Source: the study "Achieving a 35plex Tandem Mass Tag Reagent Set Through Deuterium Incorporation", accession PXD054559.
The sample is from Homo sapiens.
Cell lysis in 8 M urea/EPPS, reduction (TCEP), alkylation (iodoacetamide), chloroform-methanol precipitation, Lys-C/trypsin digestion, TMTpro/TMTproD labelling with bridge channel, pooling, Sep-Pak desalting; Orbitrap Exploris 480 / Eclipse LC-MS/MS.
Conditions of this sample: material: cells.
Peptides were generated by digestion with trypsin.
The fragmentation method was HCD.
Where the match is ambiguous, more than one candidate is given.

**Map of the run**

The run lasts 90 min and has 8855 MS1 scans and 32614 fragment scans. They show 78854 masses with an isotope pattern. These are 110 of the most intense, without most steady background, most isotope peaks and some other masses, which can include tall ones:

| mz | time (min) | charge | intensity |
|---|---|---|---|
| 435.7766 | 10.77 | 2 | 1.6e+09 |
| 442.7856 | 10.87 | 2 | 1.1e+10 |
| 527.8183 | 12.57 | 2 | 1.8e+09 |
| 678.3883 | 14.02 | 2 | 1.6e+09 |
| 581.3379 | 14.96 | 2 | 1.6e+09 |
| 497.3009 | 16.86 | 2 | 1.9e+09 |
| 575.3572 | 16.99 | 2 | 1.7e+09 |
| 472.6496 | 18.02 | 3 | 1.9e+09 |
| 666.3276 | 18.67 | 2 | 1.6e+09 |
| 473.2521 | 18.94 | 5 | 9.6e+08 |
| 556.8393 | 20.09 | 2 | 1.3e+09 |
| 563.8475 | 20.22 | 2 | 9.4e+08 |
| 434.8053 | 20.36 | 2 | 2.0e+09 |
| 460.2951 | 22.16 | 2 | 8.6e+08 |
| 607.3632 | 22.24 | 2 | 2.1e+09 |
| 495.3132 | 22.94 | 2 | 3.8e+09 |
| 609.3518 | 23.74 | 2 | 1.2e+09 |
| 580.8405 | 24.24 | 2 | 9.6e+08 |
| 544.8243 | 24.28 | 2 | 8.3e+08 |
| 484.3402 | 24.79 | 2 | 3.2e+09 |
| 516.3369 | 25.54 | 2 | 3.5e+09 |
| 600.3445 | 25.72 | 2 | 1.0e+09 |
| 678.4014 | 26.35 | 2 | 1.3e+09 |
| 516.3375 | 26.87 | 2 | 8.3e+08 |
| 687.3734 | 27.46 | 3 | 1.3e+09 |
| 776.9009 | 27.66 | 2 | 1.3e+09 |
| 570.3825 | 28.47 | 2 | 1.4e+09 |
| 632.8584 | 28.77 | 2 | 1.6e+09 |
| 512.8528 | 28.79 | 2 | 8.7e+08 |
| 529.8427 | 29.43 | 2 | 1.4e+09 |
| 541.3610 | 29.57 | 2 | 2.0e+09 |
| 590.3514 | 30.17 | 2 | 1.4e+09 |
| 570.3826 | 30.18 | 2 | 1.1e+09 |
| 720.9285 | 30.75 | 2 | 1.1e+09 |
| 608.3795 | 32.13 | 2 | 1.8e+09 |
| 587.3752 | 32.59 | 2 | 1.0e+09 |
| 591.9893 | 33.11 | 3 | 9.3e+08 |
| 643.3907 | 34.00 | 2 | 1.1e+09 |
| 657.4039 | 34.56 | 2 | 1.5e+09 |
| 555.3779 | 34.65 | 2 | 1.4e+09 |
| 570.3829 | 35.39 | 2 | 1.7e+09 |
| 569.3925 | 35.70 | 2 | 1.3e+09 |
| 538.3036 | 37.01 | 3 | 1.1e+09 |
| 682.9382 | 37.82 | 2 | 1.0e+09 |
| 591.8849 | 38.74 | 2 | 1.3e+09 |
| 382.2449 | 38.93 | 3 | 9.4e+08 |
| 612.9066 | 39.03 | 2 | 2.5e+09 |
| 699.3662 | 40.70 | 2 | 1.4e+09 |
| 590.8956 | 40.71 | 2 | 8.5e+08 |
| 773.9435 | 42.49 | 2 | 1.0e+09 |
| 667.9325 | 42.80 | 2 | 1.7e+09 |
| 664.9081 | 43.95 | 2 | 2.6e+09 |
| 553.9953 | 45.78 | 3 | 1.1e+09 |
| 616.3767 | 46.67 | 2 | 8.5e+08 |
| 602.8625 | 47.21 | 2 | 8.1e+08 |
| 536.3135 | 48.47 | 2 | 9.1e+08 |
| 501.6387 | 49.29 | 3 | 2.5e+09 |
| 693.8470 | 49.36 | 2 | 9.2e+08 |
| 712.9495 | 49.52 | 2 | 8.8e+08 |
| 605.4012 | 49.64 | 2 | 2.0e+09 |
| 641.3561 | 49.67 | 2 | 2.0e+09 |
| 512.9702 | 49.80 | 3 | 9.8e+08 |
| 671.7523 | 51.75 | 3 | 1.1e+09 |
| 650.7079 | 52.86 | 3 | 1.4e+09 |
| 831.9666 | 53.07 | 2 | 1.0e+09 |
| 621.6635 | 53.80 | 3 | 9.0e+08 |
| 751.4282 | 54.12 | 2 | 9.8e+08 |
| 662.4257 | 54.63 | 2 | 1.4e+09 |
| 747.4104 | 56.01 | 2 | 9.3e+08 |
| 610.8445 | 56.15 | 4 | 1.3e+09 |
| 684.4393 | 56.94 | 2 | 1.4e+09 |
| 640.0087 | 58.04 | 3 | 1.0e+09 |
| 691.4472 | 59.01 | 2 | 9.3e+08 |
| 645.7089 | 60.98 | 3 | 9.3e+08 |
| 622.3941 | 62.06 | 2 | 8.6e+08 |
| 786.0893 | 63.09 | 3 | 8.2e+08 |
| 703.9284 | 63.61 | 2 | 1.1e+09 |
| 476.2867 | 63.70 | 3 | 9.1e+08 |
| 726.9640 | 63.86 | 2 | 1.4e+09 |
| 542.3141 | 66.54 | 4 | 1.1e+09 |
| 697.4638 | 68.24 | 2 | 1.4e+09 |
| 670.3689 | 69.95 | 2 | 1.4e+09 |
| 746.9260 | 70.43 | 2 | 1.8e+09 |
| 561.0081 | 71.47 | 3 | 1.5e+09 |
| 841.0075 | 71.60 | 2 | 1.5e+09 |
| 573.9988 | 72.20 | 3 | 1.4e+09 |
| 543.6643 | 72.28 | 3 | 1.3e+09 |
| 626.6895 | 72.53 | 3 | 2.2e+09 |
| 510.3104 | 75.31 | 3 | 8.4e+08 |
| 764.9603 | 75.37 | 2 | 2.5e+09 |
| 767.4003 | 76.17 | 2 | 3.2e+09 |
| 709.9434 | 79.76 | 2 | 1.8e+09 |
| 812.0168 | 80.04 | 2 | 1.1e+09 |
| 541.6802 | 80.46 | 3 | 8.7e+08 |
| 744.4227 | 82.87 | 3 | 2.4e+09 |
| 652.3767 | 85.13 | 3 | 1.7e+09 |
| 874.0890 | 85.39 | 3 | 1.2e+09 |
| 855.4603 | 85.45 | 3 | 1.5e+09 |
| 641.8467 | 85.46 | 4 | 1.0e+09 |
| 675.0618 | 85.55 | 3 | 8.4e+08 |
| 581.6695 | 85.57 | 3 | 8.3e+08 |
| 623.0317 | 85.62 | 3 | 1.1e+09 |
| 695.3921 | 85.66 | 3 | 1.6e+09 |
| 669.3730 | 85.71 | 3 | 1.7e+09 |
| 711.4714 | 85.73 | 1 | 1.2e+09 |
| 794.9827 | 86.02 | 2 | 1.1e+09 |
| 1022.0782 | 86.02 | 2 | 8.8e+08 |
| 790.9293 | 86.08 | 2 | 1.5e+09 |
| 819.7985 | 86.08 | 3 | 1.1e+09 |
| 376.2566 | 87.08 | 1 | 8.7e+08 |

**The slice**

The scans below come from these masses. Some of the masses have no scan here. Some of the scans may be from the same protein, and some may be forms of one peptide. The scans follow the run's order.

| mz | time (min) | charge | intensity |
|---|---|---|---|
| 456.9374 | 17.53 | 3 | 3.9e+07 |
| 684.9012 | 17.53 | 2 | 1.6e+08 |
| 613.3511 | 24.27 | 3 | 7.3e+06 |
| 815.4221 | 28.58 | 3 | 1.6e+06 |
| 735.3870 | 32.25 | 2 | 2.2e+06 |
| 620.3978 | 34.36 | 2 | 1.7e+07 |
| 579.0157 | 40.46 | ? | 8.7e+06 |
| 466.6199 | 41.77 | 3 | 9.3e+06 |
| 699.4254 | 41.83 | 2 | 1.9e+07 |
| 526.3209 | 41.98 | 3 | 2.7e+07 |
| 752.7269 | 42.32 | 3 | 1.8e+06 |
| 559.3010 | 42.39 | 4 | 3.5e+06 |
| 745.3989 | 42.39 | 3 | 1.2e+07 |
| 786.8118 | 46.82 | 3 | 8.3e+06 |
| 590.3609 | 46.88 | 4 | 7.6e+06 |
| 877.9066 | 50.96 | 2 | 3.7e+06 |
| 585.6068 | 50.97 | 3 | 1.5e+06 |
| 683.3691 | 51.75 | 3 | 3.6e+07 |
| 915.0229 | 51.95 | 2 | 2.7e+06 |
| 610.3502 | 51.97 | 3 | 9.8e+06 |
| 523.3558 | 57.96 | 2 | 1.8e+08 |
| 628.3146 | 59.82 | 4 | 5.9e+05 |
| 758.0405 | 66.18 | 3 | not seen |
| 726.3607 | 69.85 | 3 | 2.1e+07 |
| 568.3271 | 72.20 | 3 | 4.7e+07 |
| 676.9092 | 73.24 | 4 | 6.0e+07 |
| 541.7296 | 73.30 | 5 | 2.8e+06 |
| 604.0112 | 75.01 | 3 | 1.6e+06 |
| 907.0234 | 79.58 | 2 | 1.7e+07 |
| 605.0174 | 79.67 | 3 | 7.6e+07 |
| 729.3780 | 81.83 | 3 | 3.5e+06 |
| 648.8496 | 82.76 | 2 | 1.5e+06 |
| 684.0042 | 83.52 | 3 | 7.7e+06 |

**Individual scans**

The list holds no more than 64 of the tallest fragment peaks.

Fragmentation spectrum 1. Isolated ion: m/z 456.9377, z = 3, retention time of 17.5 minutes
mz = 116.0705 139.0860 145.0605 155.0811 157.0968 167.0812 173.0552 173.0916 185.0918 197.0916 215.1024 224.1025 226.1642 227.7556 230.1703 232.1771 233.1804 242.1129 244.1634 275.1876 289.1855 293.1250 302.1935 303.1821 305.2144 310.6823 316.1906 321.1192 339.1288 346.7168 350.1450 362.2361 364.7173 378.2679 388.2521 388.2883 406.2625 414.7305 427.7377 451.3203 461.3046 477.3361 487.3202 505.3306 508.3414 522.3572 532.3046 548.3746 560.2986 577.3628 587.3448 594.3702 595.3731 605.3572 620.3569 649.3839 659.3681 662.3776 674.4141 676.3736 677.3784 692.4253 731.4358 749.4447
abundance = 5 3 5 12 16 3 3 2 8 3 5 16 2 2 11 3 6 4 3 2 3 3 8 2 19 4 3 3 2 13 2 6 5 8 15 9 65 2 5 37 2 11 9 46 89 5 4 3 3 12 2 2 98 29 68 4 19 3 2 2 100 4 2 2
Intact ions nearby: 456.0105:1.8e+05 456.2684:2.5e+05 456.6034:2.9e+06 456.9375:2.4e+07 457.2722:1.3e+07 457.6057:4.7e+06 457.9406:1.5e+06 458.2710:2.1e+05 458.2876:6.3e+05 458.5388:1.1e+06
Annotated peaks: 145.0605 (internal SG), 155.0811 (internal GP), 157.0968 (internal PS-CO), 167.0812 (internal PS-H2O), 173.0552 (internal DG), 185.0918 (internal PS), 215.1024 (internal VD), 224.1025 (internal GPS-H2O), 226.1642 (y1 2+), 242.1129 (internal GPS), 289.1855 (y3-H2O 2+), 305.2144 (tag ion), 346.7168 (y4 2+), 378.2679 (a1), 406.2625 (b1), 451.3203 (y1), 477.3361 (a2), 487.3202 (b2-H2O), 505.3306 (b2), 508.3414 (y2), 577.3628 (y3-H2O), 595.3731 (y3), 620.3569 (b3), 649.3839 (a4), 659.3681 (b4-H2O), 674.4141 (y4-H2O), 677.3784 (b4), 692.4253 (y4), 731.4358 (y5-H2O), 749.4447 (y5)
Best candidate: [TMTpro]-TVDGPSGK[TMTpro], probability 0.99
Source protein: Glyceraldehyde-3-phosphate dehydrogenase (GAPDH, P04406)

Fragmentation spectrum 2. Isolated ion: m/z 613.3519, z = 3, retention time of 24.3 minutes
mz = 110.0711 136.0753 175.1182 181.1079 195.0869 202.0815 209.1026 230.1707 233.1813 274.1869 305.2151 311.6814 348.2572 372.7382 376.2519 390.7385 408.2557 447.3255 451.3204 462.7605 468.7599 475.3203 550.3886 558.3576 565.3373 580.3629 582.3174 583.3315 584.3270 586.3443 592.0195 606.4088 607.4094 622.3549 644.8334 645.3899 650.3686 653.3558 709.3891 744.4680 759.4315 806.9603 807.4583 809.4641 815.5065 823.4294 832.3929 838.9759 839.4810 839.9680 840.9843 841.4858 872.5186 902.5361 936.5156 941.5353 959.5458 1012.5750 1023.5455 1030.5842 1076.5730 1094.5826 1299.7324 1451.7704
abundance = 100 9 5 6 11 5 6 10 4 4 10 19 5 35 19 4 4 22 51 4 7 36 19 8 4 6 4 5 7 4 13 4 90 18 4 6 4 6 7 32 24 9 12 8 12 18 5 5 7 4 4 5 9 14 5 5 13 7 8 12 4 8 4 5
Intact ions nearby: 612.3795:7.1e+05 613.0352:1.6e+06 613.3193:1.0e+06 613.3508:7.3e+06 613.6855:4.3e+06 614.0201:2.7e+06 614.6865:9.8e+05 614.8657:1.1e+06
Annotated peaks: 110.0711 (Imm-H), 181.1079 (internal AH-CO), 195.0869 (internal HG), 202.0815 (internal SN), 209.1026 (internal AH), 305.2151 (tag ion), 348.2572 (a1), 372.7382 (y4 2+), 376.2519 (b1), 408.2557 (y5 2+), 447.3255 (a2), 451.3204 (y1), 475.3203 (b2), 550.3886 (y2), 558.3576 (b3-CH4SO), 565.3373 (y8 2+), 592.0195 (precursor-CH4SO 3+), 607.4094 (y3), 622.3549 (b3), 644.8334 (b10 2+), 645.3899 (b4-CH4SO), 709.3891 (b4), 744.4680 (y4), 759.4315 (b5-CH4SO), 815.5065 (y5), 823.4294 (b5), 872.5186 (b6-CH4SO), 902.5361 (y6), 936.5156 (b6), 959.5458 (b7-CH4SO), 1023.5455 (b7), 1030.5842 (b8-CH4SO), 1076.5730 (b8-H2O), 1094.5826 (b8), 1299.7324 (y10-CH4SO)
Best candidate: [TMTpro]-AVM[Oxidation]SNLSAHGVK[TMTpro], probability 0.99
Source protein: Stalled ribosome sensor GCN1 (GCN1, Q92616)

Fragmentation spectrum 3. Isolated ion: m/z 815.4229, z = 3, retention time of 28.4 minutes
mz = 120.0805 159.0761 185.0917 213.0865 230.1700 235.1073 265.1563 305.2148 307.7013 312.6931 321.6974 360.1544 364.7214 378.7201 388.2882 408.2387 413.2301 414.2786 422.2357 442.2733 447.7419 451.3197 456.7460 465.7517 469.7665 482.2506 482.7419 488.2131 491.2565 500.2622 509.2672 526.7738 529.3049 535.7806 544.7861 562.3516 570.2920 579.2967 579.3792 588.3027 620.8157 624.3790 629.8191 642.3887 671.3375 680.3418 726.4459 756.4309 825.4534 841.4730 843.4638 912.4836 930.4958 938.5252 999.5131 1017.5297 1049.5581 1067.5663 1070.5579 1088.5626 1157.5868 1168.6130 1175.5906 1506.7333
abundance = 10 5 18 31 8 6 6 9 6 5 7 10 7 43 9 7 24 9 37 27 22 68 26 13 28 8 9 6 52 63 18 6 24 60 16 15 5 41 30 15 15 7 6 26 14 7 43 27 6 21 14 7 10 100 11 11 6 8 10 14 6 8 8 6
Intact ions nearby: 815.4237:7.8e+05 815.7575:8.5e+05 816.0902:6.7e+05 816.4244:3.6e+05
Annotated peaks: 120.0805 (Imm-F), 159.0761 (internal SA), 185.0917 (internal PD-CO), 213.0865 (internal PD), 265.1563 (b2 2+), 305.2148 (tag ion), 312.6931 (b3-H2O 2+), 321.6974 (b3 2+), 360.1544 (internal PDF), 378.7201 (b4 2+), 413.2301 (b5-H2O 2+), 414.2786 (a1), 422.2357 (b5 2+), 442.2733 (b1), 451.3197 (y1), 456.7460 (b6-H2O 2+), 465.7517 (b6 2+), 469.7665 (y5 2+), 488.2131 (internal PDFQ), 500.2622 (b7-H2O 2+), 509.2672 (b7 2+), 529.3049 (b2), 535.7806 (b8-H2O 2+), 544.7861 (b8 2+), 562.3516 (y2-NH3), 579.2967 (b9-H2O 2+), 579.3792 (y2), 588.3027 (b9 2+), 624.3790 (b3-H2O), 629.8191 (b10-H2O 2+), 642.3887 (b3), 680.3418 (b11-H2O 2+), 726.4459 (y3), 756.4309 (b4), 825.4534 (b5-H2O), 841.4730 (y4), 843.4638 (b5), 912.4836 (b6-H2O), 930.4958 (b6), 938.5252 (y5), 999.5131 (b7-H2O), 1017.5297 (b7), 1049.5581 (y6-H2O), 1067.5663 (y6), 1070.5579 (b8-H2O), 1088.5626 (b8), 1157.5868 (b9-H2O), 1168.6130 (y7), 1175.5906 (b9), 1506.7333 (b12)
Best candidate: [TMTpro]-HSLNSSSASTTEPDFQK[TMTpro], probability 0.99
Source protein: Leucine-rich PPR motif-containing protein, mitochondrial (LRPPRC, P42704)

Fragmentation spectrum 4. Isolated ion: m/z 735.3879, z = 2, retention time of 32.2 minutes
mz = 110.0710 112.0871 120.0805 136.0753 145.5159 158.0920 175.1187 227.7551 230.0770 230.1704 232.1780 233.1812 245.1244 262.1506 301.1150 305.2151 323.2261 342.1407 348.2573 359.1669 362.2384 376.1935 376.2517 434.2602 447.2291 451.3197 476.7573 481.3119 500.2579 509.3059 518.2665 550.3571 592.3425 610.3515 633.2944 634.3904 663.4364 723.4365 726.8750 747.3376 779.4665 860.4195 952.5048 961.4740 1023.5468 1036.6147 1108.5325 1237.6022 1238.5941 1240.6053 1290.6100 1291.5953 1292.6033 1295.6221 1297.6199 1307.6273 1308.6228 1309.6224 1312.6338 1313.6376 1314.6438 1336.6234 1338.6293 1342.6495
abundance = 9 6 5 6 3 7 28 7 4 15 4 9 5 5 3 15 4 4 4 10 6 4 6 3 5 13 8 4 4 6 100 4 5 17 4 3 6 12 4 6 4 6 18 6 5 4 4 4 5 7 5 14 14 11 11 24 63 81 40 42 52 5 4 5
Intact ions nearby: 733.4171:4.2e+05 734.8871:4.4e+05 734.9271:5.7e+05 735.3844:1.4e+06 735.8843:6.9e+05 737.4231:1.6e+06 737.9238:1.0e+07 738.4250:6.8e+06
Annotated peaks: 112.0871 (Imm-R-NH3), 120.0805 (Imm-F), 158.0920 (y1-NH3), 175.1187 (y1), 245.1244 (y2-NH3), 262.1506 (y2), 301.1150 (internal NDA), 305.2151 (tag ion), 359.1669 (y3-NH3), 362.2384 (b1), 376.1935 (y3), 447.2291 (y4), 481.3119 (a2), 500.2579 (y5-H2O), 509.3059 (b2), 518.2665 (y5), 592.3425 (b3-H2O), 610.3515 (b3), 633.2944 (y6), 723.4365 (b4), 726.8750 (precursor-NH3 2+), 747.3376 (y7), 860.4195 (y8), 952.5048 (b6), 961.4740 (y9), 1023.5468 (b7), 1108.5325 (y10)
Best candidate: [TMTpro]-GFTLNDAANSR, probability 0.99
Source protein: Leucine-rich PPR motif-containing protein, mitochondrial (LRPPRC, P42704)

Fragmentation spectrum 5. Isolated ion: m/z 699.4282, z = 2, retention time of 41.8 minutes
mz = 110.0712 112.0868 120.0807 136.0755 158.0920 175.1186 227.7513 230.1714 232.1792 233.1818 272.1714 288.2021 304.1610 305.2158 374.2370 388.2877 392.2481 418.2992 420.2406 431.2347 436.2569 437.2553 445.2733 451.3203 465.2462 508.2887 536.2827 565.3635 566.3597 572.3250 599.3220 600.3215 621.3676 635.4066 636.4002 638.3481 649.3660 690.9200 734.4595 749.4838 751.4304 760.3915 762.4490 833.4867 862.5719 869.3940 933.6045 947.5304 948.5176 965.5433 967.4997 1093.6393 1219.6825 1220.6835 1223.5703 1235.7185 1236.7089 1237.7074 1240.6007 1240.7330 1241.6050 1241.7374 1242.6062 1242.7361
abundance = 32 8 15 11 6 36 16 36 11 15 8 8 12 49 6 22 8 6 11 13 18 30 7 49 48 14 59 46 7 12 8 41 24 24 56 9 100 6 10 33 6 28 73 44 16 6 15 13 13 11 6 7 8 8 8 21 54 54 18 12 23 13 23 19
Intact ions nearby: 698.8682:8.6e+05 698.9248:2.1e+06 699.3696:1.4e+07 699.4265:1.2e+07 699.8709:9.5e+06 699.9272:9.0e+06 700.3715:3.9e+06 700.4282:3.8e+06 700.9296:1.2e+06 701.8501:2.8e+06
Annotated peaks: 305.2158 (tag ion), 451.3203 (y1), 465.2462 (b1), 508.2887 (a2), 536.2827 (b2), 565.3635 (y2), 621.3676 (a3), 636.4002 (y3), 649.3660 (b3), 734.4595 (a4), 749.4838 (y4), 762.4490 (b4), 833.4867 (b5), 862.5719 (y5), 933.6045 (y6), 947.5304 (b6)
Best candidate: [TMTpro]-C[Carbamidomethyl]ALLANK[TMTpro], probability 0.99
Source protein: Leucine-rich PPR motif-containing protein, mitochondrial (LRPPRC, P42704)

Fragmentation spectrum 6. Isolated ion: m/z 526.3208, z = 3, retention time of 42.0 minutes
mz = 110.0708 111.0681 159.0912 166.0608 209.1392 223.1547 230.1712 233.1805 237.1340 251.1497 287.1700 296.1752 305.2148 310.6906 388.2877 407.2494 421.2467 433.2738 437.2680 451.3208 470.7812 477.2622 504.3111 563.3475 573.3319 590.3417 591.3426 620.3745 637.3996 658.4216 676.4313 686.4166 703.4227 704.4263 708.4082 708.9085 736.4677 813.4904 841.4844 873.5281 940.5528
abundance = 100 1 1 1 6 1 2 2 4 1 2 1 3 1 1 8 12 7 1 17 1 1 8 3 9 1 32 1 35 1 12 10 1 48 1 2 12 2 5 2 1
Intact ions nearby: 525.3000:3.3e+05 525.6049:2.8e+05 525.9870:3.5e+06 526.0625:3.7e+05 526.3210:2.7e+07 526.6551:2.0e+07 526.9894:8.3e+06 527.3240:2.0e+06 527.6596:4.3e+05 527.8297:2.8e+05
Annotated peaks: 110.0708 (Imm-H), 159.0912 (Imm-W), 209.1392 (internal HV-CO), 223.1547 (internal LH-CO), 237.1340 (internal HV), 251.1497 (internal LH), 305.2148 (tag ion), 310.6906 (y2-NH3 2+), 421.2467 (b5 2+), 433.2738 (b1), 437.2680 (y4 2+), 451.3208 (y1), 470.7812 (b6 2+), 504.3111 (b2), 563.3475 (a3), 573.3319 (b3-H2O), 591.3426 (b3), 620.3745 (y2-NH3), 637.3996 (y2), 676.4313 (a4), 686.4166 (b4-H2O), 704.4263 (b4), 736.4677 (y3), 813.4904 (a5), 841.4844 (b5), 873.5281 (y4), 940.5528 (b6)
Best candidate: [TMTpro]-QASLHVWK[TMTpro], probability 0.99
Source protein: Stalled ribosome sensor GCN1 (GCN1, Q92616)

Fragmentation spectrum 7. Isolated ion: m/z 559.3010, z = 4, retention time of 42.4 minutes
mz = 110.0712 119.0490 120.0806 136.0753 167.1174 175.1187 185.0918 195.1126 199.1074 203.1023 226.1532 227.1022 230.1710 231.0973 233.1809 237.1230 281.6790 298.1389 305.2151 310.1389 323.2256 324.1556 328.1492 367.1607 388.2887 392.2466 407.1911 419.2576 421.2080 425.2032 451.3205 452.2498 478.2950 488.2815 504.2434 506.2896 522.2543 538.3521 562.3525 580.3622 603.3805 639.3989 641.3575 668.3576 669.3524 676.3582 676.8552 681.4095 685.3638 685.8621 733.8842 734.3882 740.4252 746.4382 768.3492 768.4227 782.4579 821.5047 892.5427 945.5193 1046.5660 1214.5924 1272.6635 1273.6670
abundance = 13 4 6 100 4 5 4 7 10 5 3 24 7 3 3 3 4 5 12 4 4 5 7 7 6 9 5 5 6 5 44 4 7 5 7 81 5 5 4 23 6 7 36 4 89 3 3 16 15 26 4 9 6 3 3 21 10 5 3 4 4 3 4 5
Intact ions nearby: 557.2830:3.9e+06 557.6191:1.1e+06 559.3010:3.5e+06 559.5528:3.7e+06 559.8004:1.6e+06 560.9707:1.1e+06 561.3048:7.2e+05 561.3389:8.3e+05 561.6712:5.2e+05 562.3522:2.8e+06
Annotated peaks: 136.0753 (Imm-Y), 167.1174 (internal PP-CO), 185.0918 (internal TT-H2O), 195.1126 (internal PP), 199.1074 (internal PE-CO), 203.1023 (internal TT), 227.1022 (internal PE), 231.0973 (internal ET), 281.6790 (y2-H2O 2+), 305.2151 (tag ion), 310.1389 (internal PET-H2O), 324.1556 (internal PPE), 328.1492 (internal PET), 392.2466 (b1), 421.2080 (internal PPPE), 425.2032 (internal PPET), 451.3205 (y1), 478.2950 (a2), 488.2815 (b2-H2O), 506.2896 (b2), 522.2543 (internal PPPET), 562.3525 (y2-H2O), 580.3622 (y2), 641.3575 (a3), 669.3524 (b3), 676.3582 (y9-H2O 2+), 676.8552 (y9-NH3 2+), 681.4095 (y3), 685.3638 (y9 2+), 733.8842 (y10 2+), 740.4252 (a4), 768.4227 (b4), 782.4579 (y4), 945.5193 (y5), 1046.5660 (y6), 1272.6635 (y8), 1273.6670 (y8 isotope)
Best candidate: [TMTpro]-SNYVPPPETYTTEK[TMTpro], probability 0.99
Source protein: UPF0690 protein C1orf52 (C1orf52, Q8N6N3)

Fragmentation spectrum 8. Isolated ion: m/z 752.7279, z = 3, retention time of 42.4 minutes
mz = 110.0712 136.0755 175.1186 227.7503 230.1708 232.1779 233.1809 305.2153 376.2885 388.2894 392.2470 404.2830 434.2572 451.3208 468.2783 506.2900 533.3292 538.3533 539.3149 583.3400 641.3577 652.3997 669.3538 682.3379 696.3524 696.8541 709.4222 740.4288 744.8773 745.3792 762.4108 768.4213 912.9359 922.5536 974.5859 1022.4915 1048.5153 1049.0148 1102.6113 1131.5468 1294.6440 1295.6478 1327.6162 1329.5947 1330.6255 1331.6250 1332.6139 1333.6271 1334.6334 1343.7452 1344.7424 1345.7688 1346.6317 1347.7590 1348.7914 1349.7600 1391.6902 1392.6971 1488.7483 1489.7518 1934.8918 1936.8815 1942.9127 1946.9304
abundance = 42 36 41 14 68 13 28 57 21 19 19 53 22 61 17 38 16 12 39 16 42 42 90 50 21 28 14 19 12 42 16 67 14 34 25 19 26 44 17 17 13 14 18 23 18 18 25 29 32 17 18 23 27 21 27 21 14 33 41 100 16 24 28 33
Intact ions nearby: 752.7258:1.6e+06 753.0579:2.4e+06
Against scan 7, the neutral mass is about 21.99 Da heavier. The peaks in common include scan 7's b1, b2, b3, b4 and y1. Shifted by that mass, divided by the ion's charge: scan 7's y8 to 1294.6440, y9 2+ to 696.3524, y10 2+ to 744.8773.
Annotated peaks: 136.0755 (Imm-Y), 305.2153 (tag ion), 392.2470 (b1), 451.3208 (y1), 506.2900 (b2), 641.3577 (a3), 669.3538 (b3), 696.3524 (y9 2+), 696.8541 (y9 2+ isotope), 740.4288 (a4), 744.8773 (y10 2+), 768.4213 (b4), 1294.6440 (y8), 1295.6478 (y8 isotope), 1391.6902 (y9), 1488.7483 (y10)
Best candidate: [TMTpro]-SNYVPPPETYTTEK[TMTpro] + a sodium ion in place of a proton (+21.982 Da) (site open), probability 0.90
Source protein: UPF0690 protein C1orf52 (C1orf52, Q8N6N3)

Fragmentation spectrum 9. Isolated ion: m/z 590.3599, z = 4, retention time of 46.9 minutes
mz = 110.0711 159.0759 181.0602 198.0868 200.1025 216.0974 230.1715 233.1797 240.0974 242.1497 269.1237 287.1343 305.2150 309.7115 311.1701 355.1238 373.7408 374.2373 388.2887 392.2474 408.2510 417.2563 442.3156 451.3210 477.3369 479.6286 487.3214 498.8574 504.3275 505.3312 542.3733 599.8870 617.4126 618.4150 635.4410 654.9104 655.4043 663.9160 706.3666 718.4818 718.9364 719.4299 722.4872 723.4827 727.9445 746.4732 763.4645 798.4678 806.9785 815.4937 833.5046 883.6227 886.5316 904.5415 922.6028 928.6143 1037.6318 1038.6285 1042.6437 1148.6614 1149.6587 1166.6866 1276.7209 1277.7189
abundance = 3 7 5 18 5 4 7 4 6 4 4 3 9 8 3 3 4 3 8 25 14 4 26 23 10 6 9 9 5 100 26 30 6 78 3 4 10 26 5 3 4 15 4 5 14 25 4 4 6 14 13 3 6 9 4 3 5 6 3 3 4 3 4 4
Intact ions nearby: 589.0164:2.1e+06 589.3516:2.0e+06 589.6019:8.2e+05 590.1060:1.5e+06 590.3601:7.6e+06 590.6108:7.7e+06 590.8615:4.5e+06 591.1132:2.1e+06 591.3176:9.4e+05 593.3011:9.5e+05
Annotated peaks: 159.0759 (internal SA), 198.0868 (internal QS-H2O), 200.1025 (internal AQ), 216.0974 (internal QS), 242.1497 (internal IQ), 269.1237 (internal QSA-H2O), 287.1343 (internal QSA), 305.2150 (tag ion), 392.2474 (b1), 442.3156 (y2 2+), 451.3210 (y1), 477.3369 (a2), 487.3214 (b2-H2O), 498.8574 (y3 2+), 505.3312 (b2), 542.3733 (y4 2+), 599.8870 (y5 2+), 618.4150 (b3), 654.9104 (y6-H2O 2+), 655.4043 (y6-NH3 2+), 663.9160 (y6 2+), 718.4818 (a4), 718.9364 (y7-H2O 2+), 719.4299 (y7-NH3 2+), 727.9445 (y7 2+), 746.4732 (b4), 763.4645 (y8 2+), 798.4678 (y9-NH3 2+), 806.9785 (y9 2+), 815.4937 (b5-H2O), 833.5046 (b5), 883.6227 (y2), 886.5316 (b6-H2O), 904.5415 (b6)
Best candidate: [TMTpro]-SIIQSAQQDSIK[TMTpro]K[TMTpro], probability 0.99
Source protein: Stalled ribosome sensor GCN1 (GCN1, Q92616)

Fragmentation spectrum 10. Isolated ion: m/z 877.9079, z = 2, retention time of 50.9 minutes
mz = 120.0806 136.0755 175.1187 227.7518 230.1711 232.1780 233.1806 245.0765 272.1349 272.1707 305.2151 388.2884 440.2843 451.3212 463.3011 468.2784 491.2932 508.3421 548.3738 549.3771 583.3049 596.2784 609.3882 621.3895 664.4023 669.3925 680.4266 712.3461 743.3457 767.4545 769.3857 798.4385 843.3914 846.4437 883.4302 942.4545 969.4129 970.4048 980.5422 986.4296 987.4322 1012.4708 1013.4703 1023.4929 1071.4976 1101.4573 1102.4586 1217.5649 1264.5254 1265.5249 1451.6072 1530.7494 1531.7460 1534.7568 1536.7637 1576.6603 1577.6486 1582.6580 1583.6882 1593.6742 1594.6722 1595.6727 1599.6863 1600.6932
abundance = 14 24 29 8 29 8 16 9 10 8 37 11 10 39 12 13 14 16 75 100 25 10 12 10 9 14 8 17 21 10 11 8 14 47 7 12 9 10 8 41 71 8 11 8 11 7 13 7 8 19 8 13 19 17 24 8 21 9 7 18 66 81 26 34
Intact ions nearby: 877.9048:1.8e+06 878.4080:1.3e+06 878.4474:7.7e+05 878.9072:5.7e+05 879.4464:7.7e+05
Annotated peaks: 120.0806 (Imm-F), 136.0755 (Imm-Y), 175.1187 (y1), 272.1349 (y2-NH3), 305.2151 (tag ion), 463.3011 (a1), 491.2932 (b1), 596.2784 (y5), 743.3457 (y6), 769.3857 (b3), 883.4302 (b4), 969.4129 (y8-NH3), 986.4296 (y8), 1012.4708 (b5), 1101.4573 (y9), 1264.5254 (y10)
Best candidate: [TMTpro]-WYDNEFGYSNR, probability 0.99
Source protein: Glyceraldehyde-3-phosphate dehydrogenase (GAPDH, P04406)

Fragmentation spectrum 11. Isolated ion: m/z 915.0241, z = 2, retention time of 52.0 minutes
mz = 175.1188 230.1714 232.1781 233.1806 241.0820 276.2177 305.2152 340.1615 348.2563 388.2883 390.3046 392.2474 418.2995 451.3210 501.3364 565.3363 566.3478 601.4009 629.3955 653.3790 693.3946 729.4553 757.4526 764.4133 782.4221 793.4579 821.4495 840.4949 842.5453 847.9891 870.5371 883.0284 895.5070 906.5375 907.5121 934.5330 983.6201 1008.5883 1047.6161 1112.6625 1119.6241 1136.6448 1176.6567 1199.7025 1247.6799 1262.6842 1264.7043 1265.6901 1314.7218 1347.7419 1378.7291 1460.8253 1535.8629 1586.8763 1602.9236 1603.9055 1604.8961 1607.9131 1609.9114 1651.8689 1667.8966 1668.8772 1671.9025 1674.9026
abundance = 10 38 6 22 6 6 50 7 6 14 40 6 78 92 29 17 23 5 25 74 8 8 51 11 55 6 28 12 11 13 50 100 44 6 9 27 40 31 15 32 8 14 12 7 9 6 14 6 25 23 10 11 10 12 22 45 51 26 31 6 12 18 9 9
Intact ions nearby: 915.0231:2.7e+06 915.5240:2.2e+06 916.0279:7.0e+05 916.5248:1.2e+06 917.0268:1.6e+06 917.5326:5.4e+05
Annotated peaks: 305.2152 (tag ion), 390.3046 (a1), 418.2995 (b1), 451.3210 (y1), 501.3364 (b2-CH4SO), 565.3363 (b2), 566.3478 (y2), 629.3955 (b3-CH4SO), 653.3790 (y3), 693.3946 (b3), 757.4526 (b4-CH4SO), 764.4133 (y4-H2O), 782.4221 (y4), 793.4579 (a4), 821.4495 (b4), 870.5371 (b5-CH4SO), 895.5070 (y5), 906.5375 (a5), 934.5330 (b5), 983.6201 (b6-CH4SO), 1008.5883 (y6), 1047.6161 (b6), 1112.6625 (b7-CH4SO), 1119.6241 (y7-NH3), 1136.6448 (y7), 1176.6567 (b7), 1199.7025 (b8-CH4SO), 1247.6799 (y8-NH3), 1264.7043 (y8), 1314.7218 (b9-CH4SO), 1347.7419 (y9-CH4SO), 1378.7291 (b9)
Best candidate: [TMTpro]-LM[Oxidation]QQLLESDK[TMTpro], probability 0.99
Source protein: Stalled ribosome sensor GCN1 (GCN1, Q92616)

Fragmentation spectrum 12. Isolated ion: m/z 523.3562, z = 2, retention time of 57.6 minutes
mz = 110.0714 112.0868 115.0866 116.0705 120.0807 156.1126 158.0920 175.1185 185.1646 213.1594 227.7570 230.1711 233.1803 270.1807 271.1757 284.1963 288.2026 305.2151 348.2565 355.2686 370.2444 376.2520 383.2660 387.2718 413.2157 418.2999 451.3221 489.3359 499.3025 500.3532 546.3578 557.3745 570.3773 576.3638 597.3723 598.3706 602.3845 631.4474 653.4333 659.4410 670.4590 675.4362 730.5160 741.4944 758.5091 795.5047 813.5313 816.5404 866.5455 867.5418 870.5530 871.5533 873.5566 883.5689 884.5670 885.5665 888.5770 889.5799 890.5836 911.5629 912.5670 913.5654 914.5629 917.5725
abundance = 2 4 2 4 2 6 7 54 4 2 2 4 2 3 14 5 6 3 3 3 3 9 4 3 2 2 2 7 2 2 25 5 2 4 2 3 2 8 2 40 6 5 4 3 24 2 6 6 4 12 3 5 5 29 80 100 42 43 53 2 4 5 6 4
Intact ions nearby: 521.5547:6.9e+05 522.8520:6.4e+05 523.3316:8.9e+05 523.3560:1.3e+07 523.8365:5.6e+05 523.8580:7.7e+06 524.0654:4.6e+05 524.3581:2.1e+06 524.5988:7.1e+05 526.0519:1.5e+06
Annotated peaks: 112.0868 (Imm-R-NH3), 158.0920 (y1-NH3), 175.1185 (y1), 270.1807 (internal GLV), 271.1757 (y2-NH3), 284.1963 (internal LGL), 288.2026 (y2), 305.2151 (tag ion), 348.2565 (a1), 370.2444 (y3-NH3), 376.2520 (b1), 383.2660 (internal LGLV), 387.2718 (y3), 489.3359 (b2), 500.3532 (y4), 546.3578 (b3), 557.3745 (y5), 631.4474 (a4), 653.4333 (y6-NH3), 659.4410 (b4), 670.4590 (y6), 730.5160 (a5), 758.5091 (b5)
Best candidate: [TMTpro]-ALGLVIR, probability 0.99
Source protein: Stalled ribosome sensor GCN1 (GCN1, Q92616)

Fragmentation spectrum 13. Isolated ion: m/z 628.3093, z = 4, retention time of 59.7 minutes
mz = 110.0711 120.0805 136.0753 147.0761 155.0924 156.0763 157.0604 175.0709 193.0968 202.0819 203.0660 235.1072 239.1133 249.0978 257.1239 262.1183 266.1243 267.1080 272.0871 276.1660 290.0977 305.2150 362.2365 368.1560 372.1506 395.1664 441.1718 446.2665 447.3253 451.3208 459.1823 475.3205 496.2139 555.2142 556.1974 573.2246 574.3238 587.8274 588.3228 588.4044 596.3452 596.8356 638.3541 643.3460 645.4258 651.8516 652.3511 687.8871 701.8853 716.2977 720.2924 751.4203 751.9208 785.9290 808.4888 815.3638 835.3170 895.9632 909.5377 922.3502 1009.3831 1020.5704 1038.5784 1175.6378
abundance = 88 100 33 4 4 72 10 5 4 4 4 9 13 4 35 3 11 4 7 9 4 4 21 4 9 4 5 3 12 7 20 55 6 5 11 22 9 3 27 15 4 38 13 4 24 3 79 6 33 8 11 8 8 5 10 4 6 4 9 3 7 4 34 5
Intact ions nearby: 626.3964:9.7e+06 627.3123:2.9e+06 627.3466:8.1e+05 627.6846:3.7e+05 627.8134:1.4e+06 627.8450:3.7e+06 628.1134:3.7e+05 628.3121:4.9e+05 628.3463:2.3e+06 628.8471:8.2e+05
Annotated peaks: 110.0711 (Imm-H), 120.0805 (Imm-F), 136.0753 (Imm-Y), 147.0761 (internal SS-CO), 156.0763 (y1), 157.0604 (internal SS-H2O), 175.0709 (internal SS), 202.0819 (internal NS), 203.0660 (internal SD), 239.1133 (y2-H2O), 249.0978 (internal EH-H2O), 257.1239 (y2), 262.1183 (internal FN), 266.1243 (internal HQ), 267.1080 (internal EH), 272.0871 (internal SSD-H2O), 290.0977 (internal SSD), 305.2150 (tag ion), 362.2365 (b1), 368.1560 (internal TEH), 372.1506 (y3), 395.1664 (internal EHQ), 441.1718 (y4-H2O), 447.3253 (a2), 459.1823 (y4), 475.3205 (b2), 496.2139 (internal TEHQ), 555.2142 (y5-H2O), 556.1974 (y5-NH3), 573.2246 (y5), 588.3228 (b8 2+), 588.4044 (b3), 643.3460 (b9-H2O 2+), 645.4258 (b4), 652.3511 (b9 2+), 701.8853 (b10 2+), 720.2924 (y6), 751.4203 (b11 2+), 751.9208 (b11 2+ isotope), 785.9290 (b12-H2O 2+), 808.4888 (b5), 835.3170 (y7), 895.9632 (b14 2+), 909.5377 (b6), 922.3502 (y8), 1009.3831 (y9), 1020.5704 (b7-H2O), 1038.5784 (b7), 1175.6378 (b8)
Best candidate: [TMTpro]-GILGYTEHQVVSSDFNSDTH, probability 0.99
Source protein: Glyceraldehyde-3-phosphate dehydrogenase (GAPDH, P04406)

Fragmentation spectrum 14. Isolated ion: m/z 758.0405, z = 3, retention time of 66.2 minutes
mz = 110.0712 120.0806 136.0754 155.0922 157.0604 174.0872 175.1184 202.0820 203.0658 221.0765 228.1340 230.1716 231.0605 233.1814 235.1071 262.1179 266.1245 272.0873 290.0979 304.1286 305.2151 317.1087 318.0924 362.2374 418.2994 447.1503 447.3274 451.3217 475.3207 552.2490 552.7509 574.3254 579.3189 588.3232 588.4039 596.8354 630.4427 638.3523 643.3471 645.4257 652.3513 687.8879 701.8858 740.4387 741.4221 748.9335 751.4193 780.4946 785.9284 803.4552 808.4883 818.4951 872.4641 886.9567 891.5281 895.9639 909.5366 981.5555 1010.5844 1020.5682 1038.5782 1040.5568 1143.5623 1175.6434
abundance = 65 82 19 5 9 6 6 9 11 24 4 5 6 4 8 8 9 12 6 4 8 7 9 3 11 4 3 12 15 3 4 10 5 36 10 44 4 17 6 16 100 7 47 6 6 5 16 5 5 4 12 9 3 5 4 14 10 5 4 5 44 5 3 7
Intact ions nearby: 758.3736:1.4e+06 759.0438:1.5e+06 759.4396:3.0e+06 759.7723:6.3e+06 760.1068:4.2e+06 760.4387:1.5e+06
Relative to scan 13, the neutral mass is about 238.11 Da lighter. Shared peaks include scan 13's b6, b7, b8, b8 2+, b9 2+, b10 2+, b11 2+ and b14 2+. Shifted by that mass: scan 13's y4 to 221.0765 (y2 here).
Annotated peaks: 110.0712 (Imm-H), 120.0806 (Imm-F), 136.0754 (Imm-Y), 174.0872 (internal NS-CO), 202.0820 (internal NS), 203.0658 (y2-H2O), 221.0765 (y2), 228.1340 (internal QV), 262.1179 (internal FN), 266.1245 (internal HQ), 272.0873 (internal SSD-H2O), 290.0979 (internal SSD), 305.2151 (tag ion), 317.1087 (y3-H2O), 318.0924 (y3-NH3), 362.2374 (b1), 447.3274 (a2), 475.3207 (b2), 579.3189 (b8-H2O 2+), 588.3232 (b8 2+), 588.4039 (b3), 643.3471 (b9-H2O 2+), 645.4257 (b4), 652.3513 (b9 2+), 701.8858 (b10 2+), 751.4193 (b11 2+), 780.4946 (a5), 785.9284 (b12-H2O 2+), 808.4883 (b5), 886.9567 (b14-H2O 2+), 891.5281 (b6-H2O), 895.9639 (b14 2+), 909.5366 (b6), 1010.5844 (a7), 1020.5682 (b7-H2O), 1038.5782 (b7), 1175.6434 (b8)
Best candidate: [TMTpro]-GILGYTEHQVVSSDFNSD, probability 0.99
Source protein: Glyceraldehyde-3-phosphate dehydrogenase (GAPDH, P04406)

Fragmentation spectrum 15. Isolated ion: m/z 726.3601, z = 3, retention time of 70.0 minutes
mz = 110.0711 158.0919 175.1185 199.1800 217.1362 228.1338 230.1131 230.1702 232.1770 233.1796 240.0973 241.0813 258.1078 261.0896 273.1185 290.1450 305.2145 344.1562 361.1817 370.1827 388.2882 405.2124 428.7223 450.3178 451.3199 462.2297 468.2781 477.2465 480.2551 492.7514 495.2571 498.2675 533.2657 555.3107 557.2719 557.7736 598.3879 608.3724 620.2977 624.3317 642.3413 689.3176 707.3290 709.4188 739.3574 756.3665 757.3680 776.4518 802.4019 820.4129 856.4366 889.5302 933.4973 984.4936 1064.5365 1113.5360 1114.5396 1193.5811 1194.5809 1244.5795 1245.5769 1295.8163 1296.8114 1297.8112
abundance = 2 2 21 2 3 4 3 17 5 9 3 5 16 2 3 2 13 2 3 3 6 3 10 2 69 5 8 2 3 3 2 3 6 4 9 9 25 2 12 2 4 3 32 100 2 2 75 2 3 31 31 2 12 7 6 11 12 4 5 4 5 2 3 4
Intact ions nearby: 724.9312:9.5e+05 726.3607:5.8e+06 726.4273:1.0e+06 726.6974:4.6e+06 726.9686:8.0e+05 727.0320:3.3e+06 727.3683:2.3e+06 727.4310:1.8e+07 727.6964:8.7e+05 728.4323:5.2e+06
Annotated peaks: 158.0919 (y1-NH3), 175.1185 (y1), 228.1338 (internal VQ), 230.1131 (internal QE-CO), 240.0973 (internal QE-H2O), 258.1078 (internal QE), 261.0896 (internal EM), 273.1185 (y2-NH3), 290.1450 (y2), 305.2145 (tag ion), 344.1562 (y3-NH3), 361.1817 (y3), 462.2297 (y4), 468.2781 (b1), 533.2657 (y5), 555.3107 (b2), 620.2977 (y6), 624.3317 (b3-H2O), 642.3413 (b3), 689.3176 (y7-H2O), 707.3290 (y7), 739.3574 (b4-H2O), 757.3680 (b4), 802.4019 (y8-H2O), 820.4129 (y8), 856.4366 (b5), 933.4973 (y9), 984.4936 (b6), 1064.5365 (y10), 1113.5360 (b7), 1114.5396 (b7 isotope), 1193.5811 (y11), 1194.5809 (y11 isotope), 1244.5795 (b8), 1245.5769 (b8 isotope)
Best candidate: [TMTpro]-YSSDVQEMILSSATADR, probability 0.99
Source protein: Stalled ribosome sensor GCN1 (GCN1, Q92616)

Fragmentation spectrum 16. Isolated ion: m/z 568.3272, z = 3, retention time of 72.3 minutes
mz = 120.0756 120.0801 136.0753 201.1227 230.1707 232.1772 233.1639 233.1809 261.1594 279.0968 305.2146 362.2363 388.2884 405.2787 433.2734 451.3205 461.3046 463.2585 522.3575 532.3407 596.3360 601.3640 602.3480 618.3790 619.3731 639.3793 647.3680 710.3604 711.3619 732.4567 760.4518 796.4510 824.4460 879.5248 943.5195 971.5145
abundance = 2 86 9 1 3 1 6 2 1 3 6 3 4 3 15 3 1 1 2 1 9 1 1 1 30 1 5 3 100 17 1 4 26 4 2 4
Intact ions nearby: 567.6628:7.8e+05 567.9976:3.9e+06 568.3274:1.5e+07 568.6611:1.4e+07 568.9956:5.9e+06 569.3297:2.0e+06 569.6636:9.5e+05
Annotated peaks: 120.0801 (Imm-F), 136.0753 (Imm-Y), 233.1639 (internal IF-CO), 261.1594 (internal IF), 279.0968 (internal YD), 305.2146 (tag ion), 362.2363 (b1), 405.2787 (a2), 433.2734 (b2), 451.3205 (y1), 522.3575 (y2), 596.3360 (b3), 601.3640 (y3-H2O), 602.3480 (y3-NH3), 619.3731 (y3), 711.3619 (b4), 732.4567 (y4), 796.4510 (a5), 824.4460 (b5), 879.5248 (y5), 943.5195 (a6), 971.5145 (b6)
Best candidate: [TMTpro]-GAYDIFLN[Ammonia-loss]AK[TMTpro], probability 0.75
Source protein: Leucine-rich PPR motif-containing protein, mitochondrial (LRPPRC, P42704), if the peptide is right

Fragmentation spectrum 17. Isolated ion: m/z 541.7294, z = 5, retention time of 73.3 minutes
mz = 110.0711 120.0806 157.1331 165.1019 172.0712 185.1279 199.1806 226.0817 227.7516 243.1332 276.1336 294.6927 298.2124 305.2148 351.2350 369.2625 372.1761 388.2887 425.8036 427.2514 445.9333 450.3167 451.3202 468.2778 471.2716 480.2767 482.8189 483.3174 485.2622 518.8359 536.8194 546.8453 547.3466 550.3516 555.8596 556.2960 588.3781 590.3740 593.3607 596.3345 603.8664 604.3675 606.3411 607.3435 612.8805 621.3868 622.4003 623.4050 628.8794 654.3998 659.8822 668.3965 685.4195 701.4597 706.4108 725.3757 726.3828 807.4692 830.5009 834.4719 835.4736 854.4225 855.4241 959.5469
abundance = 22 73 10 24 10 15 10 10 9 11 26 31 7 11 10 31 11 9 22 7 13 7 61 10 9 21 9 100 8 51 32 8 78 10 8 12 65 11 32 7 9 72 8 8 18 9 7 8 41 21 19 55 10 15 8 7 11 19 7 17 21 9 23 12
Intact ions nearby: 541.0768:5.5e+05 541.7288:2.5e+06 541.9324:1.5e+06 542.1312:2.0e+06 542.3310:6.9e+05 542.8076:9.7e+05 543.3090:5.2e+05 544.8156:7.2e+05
Annotated peaks: 110.0711 (Imm-H), 157.1331 (internal LA-CO), 172.0712 (internal GN), 185.1279 (internal LA), 243.1332 (internal IE), 294.6927 (y2 2+), 298.2124 (internal LAL), 305.2148 (tag ion), 351.2350 (y3 2+), 369.2625 (b1 2+), 372.1761 (internal IEE), 425.8036 (b2 2+), 427.2514 (internal ALIE), 451.3202 (y1), 471.2716 (y5-H2O 2+), 480.2767 (y5 2+), 483.3174 (b3 2+), 485.2622 (internal LIEE), 518.8359 (b4 2+), 536.8194 (y6 2+), 547.3466 (b5 2+), 588.3781 (y2), 593.3607 (y7 2+), 604.3675 (b6 2+), 628.8794 (y8 2+), 659.8822 (b7-NH3 2+), 668.3965 (b7 2+), 685.4195 (y9 2+), 701.4597 (y3), 830.5009 (y4), 959.5469 (y5)
Best candidate: [TMTpro]-K[TMTpro]LDAGNQLALIEELHK[TMTpro], probability 0.99
Source protein: Stalled ribosome sensor GCN1 (GCN1, Q92616)

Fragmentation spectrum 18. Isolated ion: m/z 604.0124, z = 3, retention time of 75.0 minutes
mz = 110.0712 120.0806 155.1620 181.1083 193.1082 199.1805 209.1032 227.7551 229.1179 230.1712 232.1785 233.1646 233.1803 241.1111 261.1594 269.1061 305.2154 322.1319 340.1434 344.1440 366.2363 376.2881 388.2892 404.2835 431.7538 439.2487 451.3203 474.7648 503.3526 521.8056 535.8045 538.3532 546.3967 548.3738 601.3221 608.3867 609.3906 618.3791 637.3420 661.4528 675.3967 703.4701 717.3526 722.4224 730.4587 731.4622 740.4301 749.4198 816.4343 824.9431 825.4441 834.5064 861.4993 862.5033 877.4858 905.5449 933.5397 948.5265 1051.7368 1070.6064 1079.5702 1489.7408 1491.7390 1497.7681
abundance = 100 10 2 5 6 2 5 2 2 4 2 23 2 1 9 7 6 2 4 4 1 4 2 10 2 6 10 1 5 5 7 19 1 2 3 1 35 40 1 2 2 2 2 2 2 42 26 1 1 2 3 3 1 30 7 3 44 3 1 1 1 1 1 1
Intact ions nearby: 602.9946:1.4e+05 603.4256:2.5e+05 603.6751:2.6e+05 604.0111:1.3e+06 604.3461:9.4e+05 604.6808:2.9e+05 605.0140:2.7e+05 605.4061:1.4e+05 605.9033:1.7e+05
Annotated peaks: 110.0712 (Imm-H), 181.1083 (internal AH-CO), 209.1032 (internal AH), 229.1179 (internal DL), 241.1111 (internal HM-CO), 269.1061 (internal HM), 305.2154 (tag ion), 340.1434 (internal MAH), 376.2881 (a1), 404.2835 (b1), 439.2487 (y5 2+), 451.3203 (y1), 474.7648 (y6 2+), 503.3526 (b2), 535.8045 (b7 2+), 538.3532 (y2), 601.3221 (b8 2+), 609.3906 (y3), 618.3791 (b3), 703.4701 (a4), 722.4224 (y4-H2O), 731.4622 (b4), 740.4301 (y4), 834.5064 (a5), 862.5033 (b5), 877.4858 (y5), 905.5449 (a6), 933.5397 (b6), 948.5265 (y6), 1070.6064 (b7), 1079.5702 (y7)
Best candidate: [TMTpro]-VVDLMAHMASK[TMTpro], probability 0.99
Source protein: Glyceraldehyde-3-phosphate dehydrogenase (GAPDH, P04406)

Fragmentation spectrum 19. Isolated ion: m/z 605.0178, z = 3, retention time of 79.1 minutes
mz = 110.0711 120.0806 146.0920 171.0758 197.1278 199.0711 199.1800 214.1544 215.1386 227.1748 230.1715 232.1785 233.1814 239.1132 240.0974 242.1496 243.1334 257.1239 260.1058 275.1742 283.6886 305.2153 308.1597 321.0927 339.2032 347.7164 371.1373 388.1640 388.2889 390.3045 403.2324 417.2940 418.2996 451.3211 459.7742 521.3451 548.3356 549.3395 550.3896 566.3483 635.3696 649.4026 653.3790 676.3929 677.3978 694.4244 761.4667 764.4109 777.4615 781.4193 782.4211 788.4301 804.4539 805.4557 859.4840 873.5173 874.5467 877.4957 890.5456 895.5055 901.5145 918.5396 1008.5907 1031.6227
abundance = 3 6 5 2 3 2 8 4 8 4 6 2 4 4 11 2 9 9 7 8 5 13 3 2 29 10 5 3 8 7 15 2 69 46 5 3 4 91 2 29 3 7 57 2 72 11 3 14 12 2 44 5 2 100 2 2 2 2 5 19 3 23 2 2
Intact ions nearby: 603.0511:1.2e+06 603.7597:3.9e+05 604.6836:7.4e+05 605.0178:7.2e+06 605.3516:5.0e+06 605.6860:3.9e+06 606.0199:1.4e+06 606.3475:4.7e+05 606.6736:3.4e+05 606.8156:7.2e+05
Relative to scan 11, the neutral mass is about 16.00 Da lighter. Recurring here: that scan's b1, y1, y2, y3, y4, y5 and y6. Moved by the same mass: that scan's b2 to 549.3395, b3 to 677.3978, b4 to 805.4557, b5 to 918.5396, b6 to 1031.6227.
Annotated peaks: 199.1800 (internal LL-CO), 214.1544 (internal QL-CO), 215.1386 (internal LE-CO), 227.1748 (internal LL), 242.1496 (internal QL), 243.1334 (internal LE), 257.1239 (internal QQ), 260.1058 (internal MQ), 305.2153 (tag ion), 388.1640 (internal MQQ), 390.3045 (a1), 418.2996 (b1), 451.3211 (y1), 521.3451 (a2), 548.3356 (y2-H2O), 549.3395 (b2), 566.3483 (y2), 635.3696 (y3-H2O), 649.4026 (a3), 653.3790 (y3), 677.3978 (b3), 764.4109 (y4-H2O), 777.4615 (a4), 782.4211 (y4), 788.4301 (b4-NH3), 805.4557 (b4), 877.4957 (y5-H2O), 890.5456 (a5), 895.5055 (y5), 901.5145 (b5-NH3), 918.5396 (b5), 1008.5907 (y6), 1031.6227 (b6)
Best candidate: [TMTpro]-LMQQLLESDK[TMTpro], probability 0.99
Source protein: Stalled ribosome sensor GCN1 (GCN1, Q92616)

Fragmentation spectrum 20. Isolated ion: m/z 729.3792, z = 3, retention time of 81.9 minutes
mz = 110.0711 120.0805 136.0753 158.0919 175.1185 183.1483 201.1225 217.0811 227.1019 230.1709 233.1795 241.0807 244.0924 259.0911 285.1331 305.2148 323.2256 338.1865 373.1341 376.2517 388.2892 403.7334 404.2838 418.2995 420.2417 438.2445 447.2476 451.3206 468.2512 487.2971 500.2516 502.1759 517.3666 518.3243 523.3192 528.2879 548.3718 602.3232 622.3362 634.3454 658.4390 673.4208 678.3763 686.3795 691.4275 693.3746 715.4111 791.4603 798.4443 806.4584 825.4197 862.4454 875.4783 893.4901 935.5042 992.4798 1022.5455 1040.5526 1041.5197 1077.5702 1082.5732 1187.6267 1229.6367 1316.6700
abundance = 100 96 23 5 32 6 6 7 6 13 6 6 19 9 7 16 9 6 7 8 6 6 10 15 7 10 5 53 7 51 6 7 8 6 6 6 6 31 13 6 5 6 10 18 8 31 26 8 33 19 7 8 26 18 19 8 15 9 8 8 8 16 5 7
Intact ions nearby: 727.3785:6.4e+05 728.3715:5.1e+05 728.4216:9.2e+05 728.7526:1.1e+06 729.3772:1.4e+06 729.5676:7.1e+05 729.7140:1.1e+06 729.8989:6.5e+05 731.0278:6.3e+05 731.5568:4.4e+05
Annotated peaks: 110.0711 (Imm-H), 120.0805 (Imm-F), 158.0919 (y1-NH3), 175.1185 (y1), 201.1225 (internal LS), 244.0924 (internal N[Deamidated]GA), 285.1331 (internal FH), 305.2148 (tag ion), 420.2417 (b1), 487.2971 (y5), 500.2516 (y9 2+), 602.3232 (y6), 622.3362 (b3), 693.3746 (b4), 715.4111 (y7), 798.4443 (y8-CH4SO), 806.4584 (b5), 862.4454 (y8), 875.4783 (b6-H2O), 893.4901 (b6), 935.5042 (y9-CH4SO), 1022.5455 (b7-H2O), 1040.5526 (b7), 1082.5732 (y10-CH4SO), 1187.6267 (b8), 1229.6367 (y11-CH4SO), 1316.6700 (y12-CH4SO)
Best candidate: [TMTpro]-DTTALSFFHM[Oxidation]LN[Deamidated]GAALR, probability 0.99
Source protein: Leucine-rich PPR motif-containing protein, mitochondrial (LRPPRC, P42704)

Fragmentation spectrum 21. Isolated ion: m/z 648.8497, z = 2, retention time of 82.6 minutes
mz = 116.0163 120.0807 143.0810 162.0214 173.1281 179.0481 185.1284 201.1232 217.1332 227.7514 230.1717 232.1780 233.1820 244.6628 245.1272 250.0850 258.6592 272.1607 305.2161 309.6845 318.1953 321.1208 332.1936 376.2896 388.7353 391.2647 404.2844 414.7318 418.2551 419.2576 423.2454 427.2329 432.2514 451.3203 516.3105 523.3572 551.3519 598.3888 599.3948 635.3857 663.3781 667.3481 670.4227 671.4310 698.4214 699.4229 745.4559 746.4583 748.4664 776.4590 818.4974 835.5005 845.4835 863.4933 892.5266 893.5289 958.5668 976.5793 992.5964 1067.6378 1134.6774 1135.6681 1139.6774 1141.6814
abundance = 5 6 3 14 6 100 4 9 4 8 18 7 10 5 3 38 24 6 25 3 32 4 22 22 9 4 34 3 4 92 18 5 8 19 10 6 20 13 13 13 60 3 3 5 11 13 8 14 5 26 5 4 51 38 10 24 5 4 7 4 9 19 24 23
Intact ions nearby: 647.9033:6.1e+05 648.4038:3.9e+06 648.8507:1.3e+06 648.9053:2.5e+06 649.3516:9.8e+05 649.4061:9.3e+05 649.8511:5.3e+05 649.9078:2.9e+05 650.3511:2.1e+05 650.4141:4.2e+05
Annotated peaks: 120.0807 (Imm-F), 143.0810 (internal AA), 173.1281 (internal LS-CO), 179.0481 (y1), 185.1284 (internal LA), 201.1232 (internal LS), 217.1332 (internal PF-CO), 245.1272 (internal PF), 250.0850 (y2), 272.1607 (internal SLA), 305.2161 (tag ion), 321.1208 (y3), 391.2647 (a1), 419.2576 (b1), 516.3105 (b2), 635.3857 (a3), 663.3781 (b3), 748.4664 (a4), 776.4590 (b4), 835.5005 (a5), 845.4835 (b5-H2O), 863.4933 (b5), 958.5668 (b6-H2O), 976.5793 (b6)
Best candidate: [TMTpro]-NPFLSLAAC[Carbamidomethyl], probability 0.99
Source protein: Stalled ribosome sensor GCN1 (GCN1, Q92616)

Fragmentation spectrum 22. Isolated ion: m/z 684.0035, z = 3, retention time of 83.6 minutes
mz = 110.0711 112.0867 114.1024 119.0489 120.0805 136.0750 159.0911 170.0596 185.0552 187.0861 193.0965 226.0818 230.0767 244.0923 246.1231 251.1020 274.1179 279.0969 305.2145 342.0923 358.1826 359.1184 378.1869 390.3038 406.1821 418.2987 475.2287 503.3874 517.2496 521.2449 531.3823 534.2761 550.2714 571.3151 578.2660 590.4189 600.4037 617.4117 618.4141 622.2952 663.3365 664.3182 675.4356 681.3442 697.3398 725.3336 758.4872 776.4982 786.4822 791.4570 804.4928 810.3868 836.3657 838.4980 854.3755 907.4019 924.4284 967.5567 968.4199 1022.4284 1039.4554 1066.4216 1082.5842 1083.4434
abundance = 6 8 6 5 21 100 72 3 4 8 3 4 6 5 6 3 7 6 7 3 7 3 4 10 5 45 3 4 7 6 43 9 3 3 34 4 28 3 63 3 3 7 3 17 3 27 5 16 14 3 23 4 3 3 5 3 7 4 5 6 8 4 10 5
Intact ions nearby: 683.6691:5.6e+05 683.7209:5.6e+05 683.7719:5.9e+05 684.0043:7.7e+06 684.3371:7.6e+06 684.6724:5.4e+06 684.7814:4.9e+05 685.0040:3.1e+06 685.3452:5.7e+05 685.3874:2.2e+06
Annotated peaks: 112.0867 (Imm-R-NH3), 120.0805 (Imm-F), 136.0750 (Imm-Y), 159.0911 (Imm-W), 226.0818 (internal NE-H2O), 230.0767 (internal DN), 244.0923 (internal NE), 246.1231 (internal SW-CO), 251.1020 (internal YD-CO), 274.1179 (internal SW), 279.0969 (internal YD), 305.2145 (tag ion), 358.1826 (y3), 359.1184 (internal DNE), 390.3038 (a1), 418.2987 (b1), 503.3874 (a2), 521.2449 (y4), 531.3823 (b2), 578.2660 (y5), 590.4189 (a3), 600.4037 (b3-H2O), 618.4141 (b3), 725.3336 (y6), 776.4982 (a4), 786.4822 (b4-H2O), 804.4928 (b4), 836.3657 (y7-H2O), 854.3755 (y7), 967.5567 (b5), 968.4199 (y8), 1066.4216 (y9-NH3), 1082.5842 (b6), 1083.4434 (y9)
Best candidate: [TMTpro]-LISWYDNEFGYS[Dehydrated]NR, probability 0.85
Source protein: Glyceraldehyde-3-phosphate dehydrogenase (GAPDH, P04406)

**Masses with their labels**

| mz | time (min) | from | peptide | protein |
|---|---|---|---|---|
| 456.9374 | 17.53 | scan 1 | [TMTpro]-TVDGPSGK[TMTpro] | GAPDH |
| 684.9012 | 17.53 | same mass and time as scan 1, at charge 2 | [TMTpro]-TVDGPSGK[TMTpro] | GAPDH |
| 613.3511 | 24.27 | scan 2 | [TMTpro]-AVM[Oxidation]SNLSAHGVK[TMTpro] | GCN1 |
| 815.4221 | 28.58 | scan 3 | [TMTpro]-HSLNSSSASTTEPDFQK[TMTpro] | LRPPRC |
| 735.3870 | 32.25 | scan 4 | [TMTpro]-GFTLNDAANSR | LRPPRC |
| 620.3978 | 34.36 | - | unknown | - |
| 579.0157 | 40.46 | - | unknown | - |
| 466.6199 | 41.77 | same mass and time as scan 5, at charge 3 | [TMTpro]-C[Carbamidomethyl]ALLANK[TMTpro] | LRPPRC |
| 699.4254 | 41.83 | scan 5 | [TMTpro]-C[Carbamidomethyl]ALLANK[TMTpro] | LRPPRC |
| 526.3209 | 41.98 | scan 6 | [TMTpro]-QASLHVWK[TMTpro] | GCN1 |
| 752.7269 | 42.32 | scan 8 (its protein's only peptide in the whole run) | [TMTpro]-SNYVPPPETYTTEK[TMTpro] with a sodium ion in place of a proton (+21.982 Da) (unlocalised) | C1orf52 (rests on one peptide) |
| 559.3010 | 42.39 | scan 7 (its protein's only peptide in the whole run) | [TMTpro]-SNYVPPPETYTTEK[TMTpro] | C1orf52 (rests on one peptide) |
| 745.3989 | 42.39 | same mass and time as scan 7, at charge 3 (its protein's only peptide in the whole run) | [TMTpro]-SNYVPPPETYTTEK[TMTpro] | C1orf52 (rests on one peptide) |
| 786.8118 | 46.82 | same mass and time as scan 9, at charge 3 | [TMTpro]-SIIQSAQQDSIK[TMTpro]K[TMTpro] | GCN1 |
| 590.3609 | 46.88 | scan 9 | [TMTpro]-SIIQSAQQDSIK[TMTpro]K[TMTpro] | GCN1 |
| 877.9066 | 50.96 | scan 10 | [TMTpro]-WYDNEFGYSNR | GAPDH |
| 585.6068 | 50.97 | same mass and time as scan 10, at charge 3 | [TMTpro]-WYDNEFGYSNR | GAPDH |
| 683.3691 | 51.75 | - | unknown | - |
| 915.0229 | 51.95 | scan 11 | [TMTpro]-LM[Oxidation]QQLLESDK[TMTpro] | GCN1 |
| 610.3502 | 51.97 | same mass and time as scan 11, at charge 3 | [TMTpro]-LM[Oxidation]QQLLESDK[TMTpro] | GCN1 |
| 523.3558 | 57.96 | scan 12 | [TMTpro]-ALGLVIR | GCN1 |
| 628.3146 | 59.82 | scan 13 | [TMTpro]-GILGYTEHQVVSSDFNSDTH | GAPDH |
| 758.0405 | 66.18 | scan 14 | [TMTpro]-GILGYTEHQVVSSDFNSD | GAPDH |
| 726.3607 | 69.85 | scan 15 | [TMTpro]-YSSDVQEMILSSATADR | GCN1 |
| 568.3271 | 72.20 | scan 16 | [TMTpro]-GAYDIFLN[Ammonia-loss]AK[TMTpro] (uncertain) | LRPPRC, if the peptide is right |
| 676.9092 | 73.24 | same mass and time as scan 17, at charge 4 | [TMTpro]-K[TMTpro]LDAGNQLALIEELHK[TMTpro] | GCN1 |
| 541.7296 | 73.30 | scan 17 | [TMTpro]-K[TMTpro]LDAGNQLALIEELHK[TMTpro] | GCN1 |
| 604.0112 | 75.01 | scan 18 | [TMTpro]-VVDLMAHMASK[TMTpro] | GAPDH |
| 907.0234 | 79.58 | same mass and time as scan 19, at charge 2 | [TMTpro]-LMQQLLESDK[TMTpro] | GCN1 |
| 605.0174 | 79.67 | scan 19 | [TMTpro]-LMQQLLESDK[TMTpro] | GCN1 |
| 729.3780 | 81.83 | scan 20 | [TMTpro]-DTTALSFFHM[Oxidation]LN[Deamidated]GAALR | LRPPRC |
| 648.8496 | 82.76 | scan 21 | [TMTpro]-NPFLSLAAC[Carbamidomethyl] | GCN1 |
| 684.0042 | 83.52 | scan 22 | [TMTpro]-LISWYDNEFGYS[Dehydrated]NR | GAPDH |

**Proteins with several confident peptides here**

- Scans 1, 10, 13, 14, 18 and 22: 6 peptides of Glyceraldehyde-3-phosphate dehydrogenase (GAPDH, P04406). These scans cover residues 187-194, 272-291 and 310-334 of its 335 residues.
- Scans 2, 6, 9, 11, 12, 15, 17, 19 and 21: 8 peptides of Stalled ribosome sensor GCN1 (GCN1, Q92616). These scans cover residues 777-789, 899-907, 1381-1390, 1485-1496, 1902-1909, 2222-2237, 2286-2292 and 2505-2521 of its 2671 residues.
- Scans 3, 4, 5 and 20: 4 peptides of Leucine-rich PPR motif-containing protein, mitochondrial (LRPPRC, P42704). These scans cover residues 413-419, 783-799, 1021-1037 and 1099-1109 of its 1394 residues. Scan 16 may belong here too.